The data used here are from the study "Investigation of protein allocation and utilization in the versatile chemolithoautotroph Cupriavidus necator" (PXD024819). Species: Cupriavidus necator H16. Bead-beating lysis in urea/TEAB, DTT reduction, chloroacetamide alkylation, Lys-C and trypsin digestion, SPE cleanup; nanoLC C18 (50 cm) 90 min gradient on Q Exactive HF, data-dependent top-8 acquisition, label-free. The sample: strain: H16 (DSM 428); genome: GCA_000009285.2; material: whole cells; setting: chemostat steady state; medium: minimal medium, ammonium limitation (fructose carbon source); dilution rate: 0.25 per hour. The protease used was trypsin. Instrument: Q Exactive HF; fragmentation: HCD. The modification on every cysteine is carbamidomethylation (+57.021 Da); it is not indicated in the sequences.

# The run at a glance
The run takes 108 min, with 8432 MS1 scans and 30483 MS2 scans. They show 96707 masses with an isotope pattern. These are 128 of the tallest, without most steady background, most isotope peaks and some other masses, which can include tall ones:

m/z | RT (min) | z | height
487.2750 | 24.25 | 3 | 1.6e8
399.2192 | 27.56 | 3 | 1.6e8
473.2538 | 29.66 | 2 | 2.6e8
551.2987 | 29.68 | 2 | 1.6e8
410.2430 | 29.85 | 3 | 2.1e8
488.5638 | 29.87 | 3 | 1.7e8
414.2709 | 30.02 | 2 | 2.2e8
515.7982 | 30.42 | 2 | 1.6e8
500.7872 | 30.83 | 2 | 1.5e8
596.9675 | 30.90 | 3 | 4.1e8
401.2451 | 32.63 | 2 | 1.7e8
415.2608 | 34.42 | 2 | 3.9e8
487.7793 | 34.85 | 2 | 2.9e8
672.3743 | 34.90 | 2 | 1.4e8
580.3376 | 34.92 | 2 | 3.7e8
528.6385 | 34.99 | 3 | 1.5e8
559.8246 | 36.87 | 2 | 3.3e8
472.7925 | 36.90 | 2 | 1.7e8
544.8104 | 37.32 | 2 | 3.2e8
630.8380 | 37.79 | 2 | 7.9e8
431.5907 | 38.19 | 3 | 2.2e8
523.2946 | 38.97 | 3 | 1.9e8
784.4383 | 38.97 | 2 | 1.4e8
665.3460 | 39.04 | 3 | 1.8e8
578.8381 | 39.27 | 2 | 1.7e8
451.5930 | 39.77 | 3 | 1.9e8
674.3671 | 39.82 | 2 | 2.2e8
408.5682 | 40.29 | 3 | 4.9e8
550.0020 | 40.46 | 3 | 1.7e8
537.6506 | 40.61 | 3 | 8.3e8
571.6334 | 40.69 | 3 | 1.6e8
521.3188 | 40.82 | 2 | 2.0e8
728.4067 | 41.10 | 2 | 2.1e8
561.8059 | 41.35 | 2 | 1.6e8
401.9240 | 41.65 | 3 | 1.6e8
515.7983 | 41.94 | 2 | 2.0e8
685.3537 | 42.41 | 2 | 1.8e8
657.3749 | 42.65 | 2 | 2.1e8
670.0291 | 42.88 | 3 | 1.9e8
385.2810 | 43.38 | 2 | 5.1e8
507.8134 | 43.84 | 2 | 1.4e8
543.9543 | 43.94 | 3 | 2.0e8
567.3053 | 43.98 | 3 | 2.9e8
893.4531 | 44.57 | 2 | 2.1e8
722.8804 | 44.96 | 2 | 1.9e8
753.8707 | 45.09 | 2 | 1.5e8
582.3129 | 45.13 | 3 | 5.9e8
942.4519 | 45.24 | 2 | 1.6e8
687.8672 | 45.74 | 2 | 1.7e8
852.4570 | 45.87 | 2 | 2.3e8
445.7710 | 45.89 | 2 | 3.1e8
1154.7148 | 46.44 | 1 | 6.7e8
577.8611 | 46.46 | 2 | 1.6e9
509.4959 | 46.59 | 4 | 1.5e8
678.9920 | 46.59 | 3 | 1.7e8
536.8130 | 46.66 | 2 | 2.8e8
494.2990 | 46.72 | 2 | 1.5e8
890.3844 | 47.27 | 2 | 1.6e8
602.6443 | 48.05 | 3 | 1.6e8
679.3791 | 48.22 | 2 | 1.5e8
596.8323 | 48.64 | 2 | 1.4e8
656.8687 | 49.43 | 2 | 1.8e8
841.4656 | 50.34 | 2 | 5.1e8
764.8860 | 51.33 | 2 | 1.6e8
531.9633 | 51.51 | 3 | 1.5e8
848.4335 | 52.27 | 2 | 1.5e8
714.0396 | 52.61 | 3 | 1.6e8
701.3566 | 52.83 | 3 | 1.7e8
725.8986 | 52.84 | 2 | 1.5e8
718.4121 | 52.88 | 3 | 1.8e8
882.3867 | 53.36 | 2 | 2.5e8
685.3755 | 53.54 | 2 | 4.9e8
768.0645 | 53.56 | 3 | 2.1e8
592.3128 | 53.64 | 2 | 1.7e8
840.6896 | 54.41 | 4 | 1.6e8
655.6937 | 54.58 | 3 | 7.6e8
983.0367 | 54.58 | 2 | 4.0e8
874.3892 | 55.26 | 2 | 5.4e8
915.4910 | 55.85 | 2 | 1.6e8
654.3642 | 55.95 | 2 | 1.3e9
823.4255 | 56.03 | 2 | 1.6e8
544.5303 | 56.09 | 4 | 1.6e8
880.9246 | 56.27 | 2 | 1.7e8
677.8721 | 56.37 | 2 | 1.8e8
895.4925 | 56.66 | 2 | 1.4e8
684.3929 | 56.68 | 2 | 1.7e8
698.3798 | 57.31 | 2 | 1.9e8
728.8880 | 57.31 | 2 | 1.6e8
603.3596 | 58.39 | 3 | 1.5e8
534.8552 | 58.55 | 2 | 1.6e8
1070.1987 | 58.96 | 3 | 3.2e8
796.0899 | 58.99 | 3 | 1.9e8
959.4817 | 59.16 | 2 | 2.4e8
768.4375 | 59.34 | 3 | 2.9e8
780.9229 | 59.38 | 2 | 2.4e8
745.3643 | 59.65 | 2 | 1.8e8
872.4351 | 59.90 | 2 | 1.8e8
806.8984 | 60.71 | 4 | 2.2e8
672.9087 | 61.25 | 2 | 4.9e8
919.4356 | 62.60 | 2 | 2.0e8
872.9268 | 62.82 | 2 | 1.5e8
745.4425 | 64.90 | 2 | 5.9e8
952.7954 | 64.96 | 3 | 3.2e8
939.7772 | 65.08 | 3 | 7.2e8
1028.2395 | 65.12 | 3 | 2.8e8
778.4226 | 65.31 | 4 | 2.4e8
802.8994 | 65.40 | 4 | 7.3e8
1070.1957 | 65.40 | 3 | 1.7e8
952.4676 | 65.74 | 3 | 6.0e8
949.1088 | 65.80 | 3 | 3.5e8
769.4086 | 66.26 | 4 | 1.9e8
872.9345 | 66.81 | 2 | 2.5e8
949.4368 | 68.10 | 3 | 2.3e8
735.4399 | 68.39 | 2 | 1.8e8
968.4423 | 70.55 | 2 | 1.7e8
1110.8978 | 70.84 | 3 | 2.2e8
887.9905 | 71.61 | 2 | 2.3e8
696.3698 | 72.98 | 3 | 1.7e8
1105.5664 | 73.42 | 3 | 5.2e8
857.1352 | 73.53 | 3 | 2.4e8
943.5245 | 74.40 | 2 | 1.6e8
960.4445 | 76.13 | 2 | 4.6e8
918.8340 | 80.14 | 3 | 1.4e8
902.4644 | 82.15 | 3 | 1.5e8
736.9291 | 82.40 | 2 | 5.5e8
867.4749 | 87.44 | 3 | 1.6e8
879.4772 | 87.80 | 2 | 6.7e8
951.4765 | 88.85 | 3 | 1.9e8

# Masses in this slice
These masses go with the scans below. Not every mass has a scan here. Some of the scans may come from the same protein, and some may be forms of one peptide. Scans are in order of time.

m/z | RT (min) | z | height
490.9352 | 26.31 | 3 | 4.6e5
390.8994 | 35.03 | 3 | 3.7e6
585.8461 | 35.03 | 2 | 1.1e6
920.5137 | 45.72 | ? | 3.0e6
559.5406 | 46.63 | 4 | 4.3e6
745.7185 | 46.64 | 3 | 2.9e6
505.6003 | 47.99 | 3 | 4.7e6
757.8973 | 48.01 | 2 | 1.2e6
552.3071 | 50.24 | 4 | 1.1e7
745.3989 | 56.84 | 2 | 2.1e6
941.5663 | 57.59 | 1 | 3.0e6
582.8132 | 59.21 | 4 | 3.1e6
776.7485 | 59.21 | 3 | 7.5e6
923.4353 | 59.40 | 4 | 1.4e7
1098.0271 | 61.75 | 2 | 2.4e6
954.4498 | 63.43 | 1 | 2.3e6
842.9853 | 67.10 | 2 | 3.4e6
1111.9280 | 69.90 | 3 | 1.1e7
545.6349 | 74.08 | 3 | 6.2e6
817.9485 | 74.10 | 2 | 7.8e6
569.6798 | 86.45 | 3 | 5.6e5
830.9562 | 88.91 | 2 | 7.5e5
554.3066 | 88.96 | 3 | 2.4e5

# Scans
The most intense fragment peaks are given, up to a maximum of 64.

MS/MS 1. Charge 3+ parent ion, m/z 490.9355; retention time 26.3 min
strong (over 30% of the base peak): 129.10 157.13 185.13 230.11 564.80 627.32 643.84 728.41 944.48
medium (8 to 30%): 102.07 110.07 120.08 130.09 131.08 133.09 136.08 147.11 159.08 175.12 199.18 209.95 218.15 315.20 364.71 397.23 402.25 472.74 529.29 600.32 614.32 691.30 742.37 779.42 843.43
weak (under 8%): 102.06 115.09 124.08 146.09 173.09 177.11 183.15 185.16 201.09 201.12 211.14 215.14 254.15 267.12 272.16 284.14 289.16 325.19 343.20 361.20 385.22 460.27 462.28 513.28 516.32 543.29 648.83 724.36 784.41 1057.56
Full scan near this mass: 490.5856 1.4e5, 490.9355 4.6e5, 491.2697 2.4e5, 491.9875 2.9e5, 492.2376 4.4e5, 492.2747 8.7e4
What it could be:
  ALSAAITDPDRAAAK - firm
Peak annotations:
129.10: y1-18
130.09: y1-17
131.08: int. SA-28
147.11: y1
157.13: a2
159.08: int. SA
185.13: b2
201.12: y2-17
215.14: int. IT
218.15: y2
230.11: int. SAA
254.15: b3-18
272.16: b3
315.20: a4
325.19: b4-18
343.20: b4
364.71: y7(2+)
472.74: y9(2+)
516.32: y5
529.29: y10(2+)
564.80: y11(2+)
600.32: y12(2+)
643.84: y13(2+)
728.41: y7
843.43: y8
944.48: y9
1057.56: y10

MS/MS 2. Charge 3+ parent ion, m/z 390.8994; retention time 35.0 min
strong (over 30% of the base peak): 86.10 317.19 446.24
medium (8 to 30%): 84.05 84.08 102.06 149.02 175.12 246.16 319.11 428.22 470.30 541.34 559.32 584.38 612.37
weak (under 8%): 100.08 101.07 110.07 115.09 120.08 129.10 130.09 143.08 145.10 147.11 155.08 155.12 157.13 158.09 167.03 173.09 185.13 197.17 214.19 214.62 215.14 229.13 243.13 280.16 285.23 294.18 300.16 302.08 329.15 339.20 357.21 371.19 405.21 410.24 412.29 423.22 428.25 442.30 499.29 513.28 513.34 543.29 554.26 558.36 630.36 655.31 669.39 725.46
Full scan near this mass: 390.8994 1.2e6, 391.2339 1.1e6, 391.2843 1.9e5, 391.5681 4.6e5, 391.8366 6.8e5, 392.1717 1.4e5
What it could be:
  KIDIAAIEAAR - firm
Peak annotations:
84.05: immonium E-18
84.08: immonium K-17
86.10: immonium L/I
102.06: immonium E
115.09: int. AA-28
143.08: int. AA
157.13: int. IA-28
158.09: y1-17
175.12: y1
185.13: int. IA
214.19: a2
214.62: y4-18(2+)
215.14: int. IE-28
229.13: y2-17
243.13: int. IE
246.16: y2
280.16: y5(2+)
300.16: int. DIA
317.19: y3
339.20: b3-18
357.21: b3
371.19: int. DIAA
428.22: y4-18
442.30: a4
446.24: y4
470.30: b4
513.34: a5
541.34: b5
559.32: y5
584.38: a6
612.37: b6
630.36: y6
725.46: b7

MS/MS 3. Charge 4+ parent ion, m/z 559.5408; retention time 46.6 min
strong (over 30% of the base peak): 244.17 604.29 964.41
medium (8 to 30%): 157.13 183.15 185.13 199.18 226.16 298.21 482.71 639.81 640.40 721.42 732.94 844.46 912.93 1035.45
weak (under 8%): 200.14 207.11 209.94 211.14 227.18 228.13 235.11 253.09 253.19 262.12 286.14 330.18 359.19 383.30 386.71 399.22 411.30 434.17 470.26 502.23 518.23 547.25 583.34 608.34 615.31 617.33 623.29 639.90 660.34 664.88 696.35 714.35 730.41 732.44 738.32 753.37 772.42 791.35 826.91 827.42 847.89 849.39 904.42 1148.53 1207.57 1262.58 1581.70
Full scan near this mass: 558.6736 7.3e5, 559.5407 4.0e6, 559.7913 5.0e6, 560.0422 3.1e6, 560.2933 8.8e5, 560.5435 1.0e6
What it could be:
  LALLGDFNIAPEDRDVHDPK - firm
Peak annotations:
157.13: a2
185.13: b2
199.18: int. LL-28
200.14: int. NI-28
226.16: y2-18
227.18: int. LL
228.13: int. NI
244.17: y2
253.09: int. HD
262.12: int. FN
286.14: int. LGD
298.21: b3
359.19: y3
383.30: a4
399.22: int. LLGD
411.30: b4
434.17: int. GDFN
547.25: y9-17(2+)
583.34: b6
604.29: y10(2+)
639.81: y11(2+)
696.35: y12(2+)
730.41: b7
753.37: y13(2+)
826.91: y14(2+)
844.46: b8
904.42: y16-17(2+)
912.93: y16(2+)
1207.57: y10

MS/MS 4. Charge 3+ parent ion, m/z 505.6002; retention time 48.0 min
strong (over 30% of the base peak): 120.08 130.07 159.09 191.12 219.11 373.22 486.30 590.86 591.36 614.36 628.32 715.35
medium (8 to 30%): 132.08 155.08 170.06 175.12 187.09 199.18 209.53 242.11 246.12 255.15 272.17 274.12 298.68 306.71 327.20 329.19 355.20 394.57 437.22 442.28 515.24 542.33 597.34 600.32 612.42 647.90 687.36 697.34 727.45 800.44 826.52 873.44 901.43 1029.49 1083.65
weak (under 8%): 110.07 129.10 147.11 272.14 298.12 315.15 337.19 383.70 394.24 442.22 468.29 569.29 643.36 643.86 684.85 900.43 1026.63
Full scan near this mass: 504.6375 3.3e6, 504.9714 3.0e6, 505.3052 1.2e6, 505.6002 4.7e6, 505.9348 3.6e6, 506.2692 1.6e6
What it could be:
  DRWGLSWQITPR - firm
Peak annotations:
159.09: immonium W
175.12: y1
246.12: int. SW-28
255.15: y2-17
272.14: b2
272.17: y2
274.12: int. SW
298.68: y5-18(2+)
315.15: int. WQ
373.22: y3
442.22: b7-18(2+)
468.29: y4-18
486.30: y4
515.24: b4
597.34: y5-17
600.32: a5
614.36: y5
628.32: b5
687.36: a6
697.34: b6-18
715.35: b6
800.44: y6
873.44: a7
901.43: b7
1029.49: b8
Probable second peptide in the scan: AFLPGSLVDVRPIK, 3+, precursor 504.64. Ions: y1 147.11, b2 219.11, y5 612.42, y6 727.45, y7 826.52, y9 1026.63, y10 1083.65

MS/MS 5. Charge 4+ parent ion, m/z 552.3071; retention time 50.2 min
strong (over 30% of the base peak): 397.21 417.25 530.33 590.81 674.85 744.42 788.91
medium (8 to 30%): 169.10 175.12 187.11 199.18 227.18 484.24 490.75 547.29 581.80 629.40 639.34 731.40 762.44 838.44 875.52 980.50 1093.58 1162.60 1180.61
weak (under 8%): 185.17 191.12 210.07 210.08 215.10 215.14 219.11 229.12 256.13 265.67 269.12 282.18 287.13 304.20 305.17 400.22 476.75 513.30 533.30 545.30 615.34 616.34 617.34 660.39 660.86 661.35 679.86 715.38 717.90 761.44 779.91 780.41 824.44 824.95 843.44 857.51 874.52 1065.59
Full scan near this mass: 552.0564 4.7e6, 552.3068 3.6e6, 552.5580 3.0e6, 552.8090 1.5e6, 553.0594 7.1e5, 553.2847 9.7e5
What it could be: unassigned

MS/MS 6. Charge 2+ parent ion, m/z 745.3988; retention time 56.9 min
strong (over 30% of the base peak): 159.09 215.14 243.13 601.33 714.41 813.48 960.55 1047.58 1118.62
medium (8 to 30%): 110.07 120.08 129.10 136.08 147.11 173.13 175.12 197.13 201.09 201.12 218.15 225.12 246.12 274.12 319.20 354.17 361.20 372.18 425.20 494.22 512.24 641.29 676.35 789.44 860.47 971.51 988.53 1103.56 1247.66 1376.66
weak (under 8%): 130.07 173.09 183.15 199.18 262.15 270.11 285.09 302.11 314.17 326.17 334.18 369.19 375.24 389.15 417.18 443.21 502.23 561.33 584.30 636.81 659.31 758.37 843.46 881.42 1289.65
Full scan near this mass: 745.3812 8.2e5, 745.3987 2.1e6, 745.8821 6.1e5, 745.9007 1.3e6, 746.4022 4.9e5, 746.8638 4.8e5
What it could be:
  ELEASFVLPELSR - firm
Peak annotations:
120.08: immonium F
173.09: int. EA-28
173.13: int. LS-28
175.12: y1
201.09: int. EA
201.12: int. LS
215.14: a2
225.12: b2-18
243.13: b2
262.15: y2
314.17: int. LEA
334.18: int. SFV
354.17: b3-18
372.18: b3
375.24: y3
425.20: b4-18
443.21: b4
512.24: b5-18
584.30: y5-17
601.33: y5
659.31: b6-18
714.41: y6
758.37: b7-18
813.48: y7
960.55: y8
1047.58: y9
1118.62: y10
1247.66: y11

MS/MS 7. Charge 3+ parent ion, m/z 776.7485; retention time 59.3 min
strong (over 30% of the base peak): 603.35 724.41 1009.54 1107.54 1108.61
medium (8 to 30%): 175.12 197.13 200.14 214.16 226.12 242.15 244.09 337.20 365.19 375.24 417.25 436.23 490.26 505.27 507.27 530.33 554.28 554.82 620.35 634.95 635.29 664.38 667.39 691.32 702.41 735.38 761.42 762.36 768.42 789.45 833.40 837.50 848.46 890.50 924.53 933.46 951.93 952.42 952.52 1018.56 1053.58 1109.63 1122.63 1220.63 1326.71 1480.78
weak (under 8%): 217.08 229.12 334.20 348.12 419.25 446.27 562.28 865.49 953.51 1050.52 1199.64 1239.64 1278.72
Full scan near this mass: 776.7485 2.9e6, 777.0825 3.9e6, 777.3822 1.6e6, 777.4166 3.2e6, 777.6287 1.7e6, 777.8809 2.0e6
What it could be:
  GVAHAALDISDGLVGDLGHILER - firm
Peak annotations:
175.12: y1
200.14: a3
229.12: int. LD
334.20: y5(2+)
337.20: a4
365.19: b4
417.25: y3
419.25: y7(2+)
436.23: b5
505.27: y9(2+)
507.27: b6
530.33: y4
554.28: b12(2+)
620.35: b7
667.39: y5
724.41: y6
735.38: b8
837.50: y7
848.46: b9
952.52: y8
1009.54: y9
1050.52: b11
1107.54: b12
1108.61: y10
1220.63: b13
1278.72: y12
1480.78: y14

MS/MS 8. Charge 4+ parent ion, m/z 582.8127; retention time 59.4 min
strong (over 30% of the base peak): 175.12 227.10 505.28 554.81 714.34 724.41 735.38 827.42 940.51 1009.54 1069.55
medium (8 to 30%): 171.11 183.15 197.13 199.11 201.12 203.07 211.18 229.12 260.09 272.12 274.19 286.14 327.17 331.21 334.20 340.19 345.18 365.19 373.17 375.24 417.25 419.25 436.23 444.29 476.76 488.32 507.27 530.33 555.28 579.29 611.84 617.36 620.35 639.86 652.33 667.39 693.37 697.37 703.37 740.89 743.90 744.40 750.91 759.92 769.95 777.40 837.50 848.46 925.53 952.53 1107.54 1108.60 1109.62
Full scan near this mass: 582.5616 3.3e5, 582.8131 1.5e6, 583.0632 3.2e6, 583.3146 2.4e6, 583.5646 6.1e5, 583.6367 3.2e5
Same neutral mass as scan 7, in a different charge state and at about the same time. Recurring here: that scan's y5(2+), y6, y7, y7(2+), y8, y9, y9(2+) and y10.
What it could be:
  GVAHAALDISDGLVGDLGHILER - firm
Peak annotations:
171.11: int. VA
175.12: y1
201.12: int. IS
203.07: int. SD
229.12: int. LD
260.09: int. SDG
272.12: int. VGD
286.14: int. DGL
334.20: y5(2+)
365.19: b4
373.17: int. ISDG
417.25: y3
419.25: y7(2+)
436.23: b5
476.76: y8(2+)
505.28: y9(2+)
507.27: b6
530.33: y4
554.81: y10(2+)
620.35: b7
639.86: y12(2+)
667.39: y5
697.37: y13(2+)
724.41: y6
735.38: b8
740.89: y14(2+)
837.50: y7
848.46: b9
952.53: y8
1009.54: y9
1107.54: b12
1108.60: y10

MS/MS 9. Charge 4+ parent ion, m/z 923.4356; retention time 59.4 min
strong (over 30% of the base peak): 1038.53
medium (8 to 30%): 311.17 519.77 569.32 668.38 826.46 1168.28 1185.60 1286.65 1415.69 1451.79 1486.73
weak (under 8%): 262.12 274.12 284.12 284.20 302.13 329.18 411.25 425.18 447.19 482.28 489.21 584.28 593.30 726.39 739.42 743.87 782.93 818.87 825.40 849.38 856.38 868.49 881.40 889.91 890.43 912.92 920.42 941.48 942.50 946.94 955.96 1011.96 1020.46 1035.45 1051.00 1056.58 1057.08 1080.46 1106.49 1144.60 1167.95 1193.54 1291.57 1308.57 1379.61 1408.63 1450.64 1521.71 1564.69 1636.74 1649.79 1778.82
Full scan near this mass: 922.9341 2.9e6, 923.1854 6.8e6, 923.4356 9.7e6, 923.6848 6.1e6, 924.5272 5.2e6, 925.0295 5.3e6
What it could be:
  NTICLWYDRDALDAANFYAETFPDSAVSAVHR at M+2 - firm
Peak annotations:
262.12: int. NF
274.12: int. IC
284.12: int. AET-18
302.13: int. AET
311.17: b3-18
329.18: b3
411.25: y3
425.18: int. NFY
447.19: int. FPDS
482.28: y4
489.21: b4
519.77: y10(2+)
569.32: y5
584.28: b5-18
593.30: y11(2+)
668.38: y6
739.42: y7
743.87: y14(2+)
818.87: b13(2+)
825.40: y15(2+)
826.46: y8
881.40: b15-17(2+)
889.91: b15(2+)
890.43: y16-17(2+)
941.48: y9
946.94: b16(2+)
955.96: y17(2+)
1011.96: b17-17(2+)
1038.53: y10
1185.60: y11
1286.65: y12
1408.63: b11
1415.69: y13
1486.73: y14
1521.71: b12
1636.74: b13
1649.79: y15
1778.82: b15

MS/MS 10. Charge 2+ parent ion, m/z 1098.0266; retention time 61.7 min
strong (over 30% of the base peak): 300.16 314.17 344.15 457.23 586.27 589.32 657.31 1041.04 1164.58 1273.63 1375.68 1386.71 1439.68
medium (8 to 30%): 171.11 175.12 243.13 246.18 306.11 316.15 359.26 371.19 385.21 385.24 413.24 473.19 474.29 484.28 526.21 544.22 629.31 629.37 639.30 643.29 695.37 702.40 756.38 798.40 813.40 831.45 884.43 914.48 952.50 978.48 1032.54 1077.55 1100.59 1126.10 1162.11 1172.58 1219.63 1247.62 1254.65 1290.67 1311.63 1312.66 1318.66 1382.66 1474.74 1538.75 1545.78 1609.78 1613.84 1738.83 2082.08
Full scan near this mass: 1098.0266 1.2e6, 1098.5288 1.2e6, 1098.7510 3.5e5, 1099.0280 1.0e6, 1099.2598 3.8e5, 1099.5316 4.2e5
What it could be:
  HEYRARMQVVAAEGM[+15.9949]TSSR - speculative
  HEYRARM[+15.9949]QVVAAEGMTSSR - speculative
Peak annotations (first sequence):
175.12: y1
586.27: b4
629.31: a5
639.30: b5-18
657.31: b5
813.40: b6
1382.66: y13
1474.74: y14-64
1538.75: y14
1545.78: y15-64
1609.78: y15

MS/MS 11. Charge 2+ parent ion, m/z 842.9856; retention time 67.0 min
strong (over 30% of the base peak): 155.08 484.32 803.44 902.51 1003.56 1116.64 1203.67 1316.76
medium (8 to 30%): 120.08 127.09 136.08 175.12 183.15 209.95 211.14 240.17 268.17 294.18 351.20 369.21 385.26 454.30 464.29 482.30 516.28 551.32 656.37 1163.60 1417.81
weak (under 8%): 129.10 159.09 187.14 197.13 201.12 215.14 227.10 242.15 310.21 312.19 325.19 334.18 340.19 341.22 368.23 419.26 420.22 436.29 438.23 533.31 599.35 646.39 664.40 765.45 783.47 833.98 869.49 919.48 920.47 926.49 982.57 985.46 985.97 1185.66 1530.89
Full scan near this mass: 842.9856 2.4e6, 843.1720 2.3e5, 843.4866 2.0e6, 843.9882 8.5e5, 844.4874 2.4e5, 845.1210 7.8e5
What it could be:
  GPLTLSLTVFGDVPLR - firm
Peak annotations:
120.08: immonium F
127.09: a2
155.08: b2
175.12: y1
183.15: int. PL-28
187.14: int. LT-28
197.13: int. VP
201.12: int. LS
211.14: int. PL
215.14: int. LT
240.17: a3
268.17: b3
294.18: int. PLT-18
310.21: int. VPL
312.19: int. PLT
341.22: a4
351.20: b4-18
368.23: y3-17
369.21: b4
385.26: y3
454.30: a5
464.29: b5-18
482.30: b5
484.32: y4
551.32: b6-18
599.35: y5
656.37: y6
664.40: b7-18
765.45: b8-18
803.44: y7
833.98: precursor-18(2+)
902.51: y8
1003.56: y9
1116.64: y10
1185.66: y11-18
1203.67: y11
1316.76: y12
1417.81: y13
1530.89: y14

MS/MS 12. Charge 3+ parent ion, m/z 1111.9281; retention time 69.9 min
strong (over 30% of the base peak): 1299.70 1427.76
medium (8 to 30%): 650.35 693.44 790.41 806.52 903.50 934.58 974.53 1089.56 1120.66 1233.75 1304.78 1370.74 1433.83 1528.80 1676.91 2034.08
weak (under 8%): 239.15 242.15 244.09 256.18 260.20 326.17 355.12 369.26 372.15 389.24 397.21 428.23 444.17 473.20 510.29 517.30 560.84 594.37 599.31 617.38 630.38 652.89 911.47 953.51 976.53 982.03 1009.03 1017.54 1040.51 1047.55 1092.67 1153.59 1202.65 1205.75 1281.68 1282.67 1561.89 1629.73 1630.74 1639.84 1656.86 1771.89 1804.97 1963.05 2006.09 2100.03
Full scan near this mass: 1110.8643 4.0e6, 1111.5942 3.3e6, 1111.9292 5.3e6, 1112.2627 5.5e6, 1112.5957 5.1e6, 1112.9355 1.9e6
What it could be:
  VRLPQVLQWLAEQDQTGAPIDALCLQELK at M+1 - firm
Peak annotations:
239.15: b2-17
242.15: int. LQ
244.09: int. QD
256.18: b2
260.20: y2
326.17: int. PID
369.26: b3
372.15: int. QDQ
389.24: y3
397.21: int. APID
428.23: int. LQW
444.17: int. AEQD
473.20: int. QDQT
510.29: int. PIDAL
517.30: y4
560.84: b9(2+)
594.37: b5
617.38: b10(2+)
630.38: y5
650.35: y11(2+)
652.89: b11(2+)
693.44: b6
790.41: y6
806.52: b7
903.50: y7
934.58: b8
953.51: b16(2+)
974.53: y8
982.03: b17(2+)
1009.03: b18-17(2+)
1017.54: b18(2+)
1089.56: y9
1092.67: a9
1120.66: b9
1202.65: y10
1205.75: a10
1233.75: b10
1281.68: y11-18
1282.67: y11-17
1299.70: y11
1304.78: b11
1370.74: y12
1427.76: y13
1433.83: b12
1528.80: y14
1561.89: b13
1639.84: y15-17
1656.86: y15
1676.91: b14
1771.89: y16
1804.97: b15
1963.05: b17
2006.09: a18
2034.08: b18
2100.03: y19

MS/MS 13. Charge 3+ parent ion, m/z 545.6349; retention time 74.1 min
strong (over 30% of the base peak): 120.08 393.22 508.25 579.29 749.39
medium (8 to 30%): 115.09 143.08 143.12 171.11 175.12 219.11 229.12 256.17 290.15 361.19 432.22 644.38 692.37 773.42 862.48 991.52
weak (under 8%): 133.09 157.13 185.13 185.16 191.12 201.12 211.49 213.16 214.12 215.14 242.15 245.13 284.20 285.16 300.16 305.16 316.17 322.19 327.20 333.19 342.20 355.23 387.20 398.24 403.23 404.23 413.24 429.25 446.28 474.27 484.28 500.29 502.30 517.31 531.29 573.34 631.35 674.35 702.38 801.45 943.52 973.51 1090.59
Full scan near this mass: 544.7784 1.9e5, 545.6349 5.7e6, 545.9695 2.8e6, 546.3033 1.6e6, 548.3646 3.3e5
What it could be:
  AAFAALVELGLADAFR - firm
Peak annotations:
115.09: a2
120.08: immonium F
143.08: b2
143.12: int. LG-28
157.13: int. AL-28
171.11: int. LG
175.12: y1
185.13: int. AL
185.16: int. LV-28
191.12: int. AF-28
201.12: int. VE-28
213.16: int. LV
219.11: int. AF
229.12: int. VE
242.15: int. GLA
256.17: int. AAL
284.20: int. ALV
290.15: b3
300.16: int. ELG
305.16: y2-17
322.19: y2
333.19: a4
342.20: int. LVE
355.23: int. AALV
361.19: b4
393.22: y3
403.23: int. FAAL
404.23: a5
413.24: int. ALVE
432.22: b5
508.25: y4
579.29: y5
644.38: b7
692.37: y6
749.39: y7
773.42: b8
862.48: y8
943.52: b10
973.51: y9-18
991.52: y9
1090.59: y10

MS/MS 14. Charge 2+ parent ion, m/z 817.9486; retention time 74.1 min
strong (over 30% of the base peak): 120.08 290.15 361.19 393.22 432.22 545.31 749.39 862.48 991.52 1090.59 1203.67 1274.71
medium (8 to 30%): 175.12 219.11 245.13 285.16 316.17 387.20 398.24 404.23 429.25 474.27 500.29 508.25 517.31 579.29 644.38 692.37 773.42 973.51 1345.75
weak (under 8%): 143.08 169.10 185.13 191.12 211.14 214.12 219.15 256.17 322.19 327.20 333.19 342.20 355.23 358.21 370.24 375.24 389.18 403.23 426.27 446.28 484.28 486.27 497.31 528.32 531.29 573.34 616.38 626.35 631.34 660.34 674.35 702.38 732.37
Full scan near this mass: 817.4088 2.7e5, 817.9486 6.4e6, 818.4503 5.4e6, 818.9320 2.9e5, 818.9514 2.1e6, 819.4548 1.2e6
The same neutral mass as scan 13, at another charge and at about the same time. Shared peaks include that scan's y3, y4, y5, y6, y7, y8, y9 and y10.
What it could be:
  AAFAALVELGLADAFR - firm
Peak annotations:
120.08: immonium F
143.08: b2
175.12: y1
185.13: int. AL
191.12: int. AF-28
219.11: int. AF
256.17: int. AAL
290.15: b3
322.19: y2
333.19: a4
342.20: int. LVE
355.23: int. AALV
361.19: b4
393.22: y3
403.23: int. FAAL
404.23: a5
432.22: b5
508.25: y4
517.31: a6
545.31: b6
579.29: y5
616.38: a7
644.38: b7
692.37: y6
732.37: y7-17
749.39: y7
773.42: b8
862.48: y8
973.51: y9-18
991.52: y9
1090.59: y10
1203.67: y11
1274.71: y12
1345.75: y13

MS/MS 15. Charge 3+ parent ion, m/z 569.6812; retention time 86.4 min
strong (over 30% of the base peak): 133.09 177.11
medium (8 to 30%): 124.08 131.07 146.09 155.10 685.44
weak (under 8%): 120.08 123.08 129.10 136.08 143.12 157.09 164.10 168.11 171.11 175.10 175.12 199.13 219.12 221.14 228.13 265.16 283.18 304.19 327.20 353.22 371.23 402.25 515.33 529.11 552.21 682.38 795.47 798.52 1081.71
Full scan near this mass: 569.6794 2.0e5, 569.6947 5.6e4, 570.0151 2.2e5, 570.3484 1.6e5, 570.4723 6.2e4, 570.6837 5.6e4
What it could be: unidentified

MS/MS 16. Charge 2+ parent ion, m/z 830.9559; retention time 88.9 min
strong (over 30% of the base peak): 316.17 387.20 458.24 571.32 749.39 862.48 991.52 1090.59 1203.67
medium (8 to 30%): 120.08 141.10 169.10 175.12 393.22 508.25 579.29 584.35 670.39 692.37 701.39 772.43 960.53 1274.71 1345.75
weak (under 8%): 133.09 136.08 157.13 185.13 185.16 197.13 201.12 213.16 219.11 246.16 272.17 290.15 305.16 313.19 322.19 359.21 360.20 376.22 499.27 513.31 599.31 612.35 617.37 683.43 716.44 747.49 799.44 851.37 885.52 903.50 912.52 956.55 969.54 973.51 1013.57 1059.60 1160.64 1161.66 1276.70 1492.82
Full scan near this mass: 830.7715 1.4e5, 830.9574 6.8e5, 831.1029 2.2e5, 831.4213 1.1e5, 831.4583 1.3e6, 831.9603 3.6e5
Against scan 13, this peptide measures about 26.01 Da heavier. The peaks in common include that scan's y3, y4, y5, y6, y7, y8, y9 and y10. Moved by the same mass: scan 13's b2 to 169.10, b3 to 316.17, b4 to 387.20, b5 to 458.24, b7 to 670.39.
What it could be:
  [+26.0157]-AAFAALVELGLADAFR - good
Peak annotations:
120.08: immonium F
141.10: a2
157.13: int. AL-28
169.10: b2
175.12: y1
185.13: int. AL
185.16: int. LV-28
213.16: int. LV
219.11: int. AF
290.15: int. AFA
305.16: y2-17
316.17: b3
322.19: y2
359.21: a4
387.20: b4
393.22: y3
458.24: b5
508.25: y4
571.32: b6
579.29: y5
670.39: b7
692.37: y6
749.39: y7
799.44: b8
862.48: y8
912.52: b9
969.54: b10
973.51: y9-18
991.52: y9
1090.59: y10
1203.67: y11
1274.71: y12
1345.75: y13
1492.82: y14

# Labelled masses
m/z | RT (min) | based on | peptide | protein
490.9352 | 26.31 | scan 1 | ALSAAITDPDRAAAK | 3-Demethylubiquinone-9 3-methyltransferase (Q0KB40)
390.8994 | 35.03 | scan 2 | KIDIAAIEAAR | 3-Demethylubiquinone-9 3-methyltransferase (Q0KB40)
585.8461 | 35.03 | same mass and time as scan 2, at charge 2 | KIDIAAIEAAR | 3-Demethylubiquinone-9 3-methyltransferase (Q0KB40)
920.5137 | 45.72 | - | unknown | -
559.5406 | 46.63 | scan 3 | LALLGDFNIAPEDRDVHDPK | xth
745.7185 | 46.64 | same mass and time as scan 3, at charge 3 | LALLGDFNIAPEDRDVHDPK | xth
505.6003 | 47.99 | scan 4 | DRWGLSWQITPR | 3-Demethylubiquinone-9 3-methyltransferase (Q0KB40)
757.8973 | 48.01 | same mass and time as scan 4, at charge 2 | DRWGLSWQITPR | 3-Demethylubiquinone-9 3-methyltransferase (Q0KB40)
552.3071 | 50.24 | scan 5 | unknown | -
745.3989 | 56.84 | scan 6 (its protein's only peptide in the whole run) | ELEASFVLPELSR | amn (rests on one peptide)
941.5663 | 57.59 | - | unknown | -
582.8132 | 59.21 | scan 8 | GVAHAALDISDGLVGDLGHILER | thiL
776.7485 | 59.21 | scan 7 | GVAHAALDISDGLVGDLGHILER | thiL
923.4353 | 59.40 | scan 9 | NTICLWYDRDALDAANFYAETFPDSAVSAVHR at M+2 | 3-Demethylubiquinone-9 3-methyltransferase (Q0KB40)
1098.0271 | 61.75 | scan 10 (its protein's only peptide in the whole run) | HEYRARMQVVAAEGM[+15.9949]TSSR (only a guess) | fliJ, if the peptide is right (rests on one peptide)
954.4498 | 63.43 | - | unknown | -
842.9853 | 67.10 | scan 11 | GPLTLSLTVFGDVPLR | thiL
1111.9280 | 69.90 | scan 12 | VRLPQVLQWLAEQDQTGAPIDALCLQELK at M+1 | xth
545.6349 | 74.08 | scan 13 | AAFAALVELGLADAFR | xth
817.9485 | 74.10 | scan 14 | AAFAALVELGLADAFR | xth
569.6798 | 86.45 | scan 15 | unknown | -
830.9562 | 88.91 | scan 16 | [+26.0157]-AAFAALVELGLADAFR | xth
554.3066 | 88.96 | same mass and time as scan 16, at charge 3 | [+26.0157]-AAFAALVELGLADAFR | xth

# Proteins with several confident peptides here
- Scans 1, 2, 4 and 9: 4 peptides of 3-Demethylubiquinone-9 3-methyltransferase (H16_A1649, Q0KB40). These scans cover residues 5-36, 110-136 and 147-157 of its 163 residues.
- Scans 3, 12, 13, 14 and 16: 3 peptides of Exodeoxyribonuclease III (xth, Q0KBW7). These scans cover residues 24-52, 160-179 and 193-208 of its 276 residues.
- Scans 7, 8 and 11: 2 peptides of Thiamine-monophosphate kinase (thiL, Q0K6Z2). These scans cover residues 184-199 and 262-284 of its 381 residues.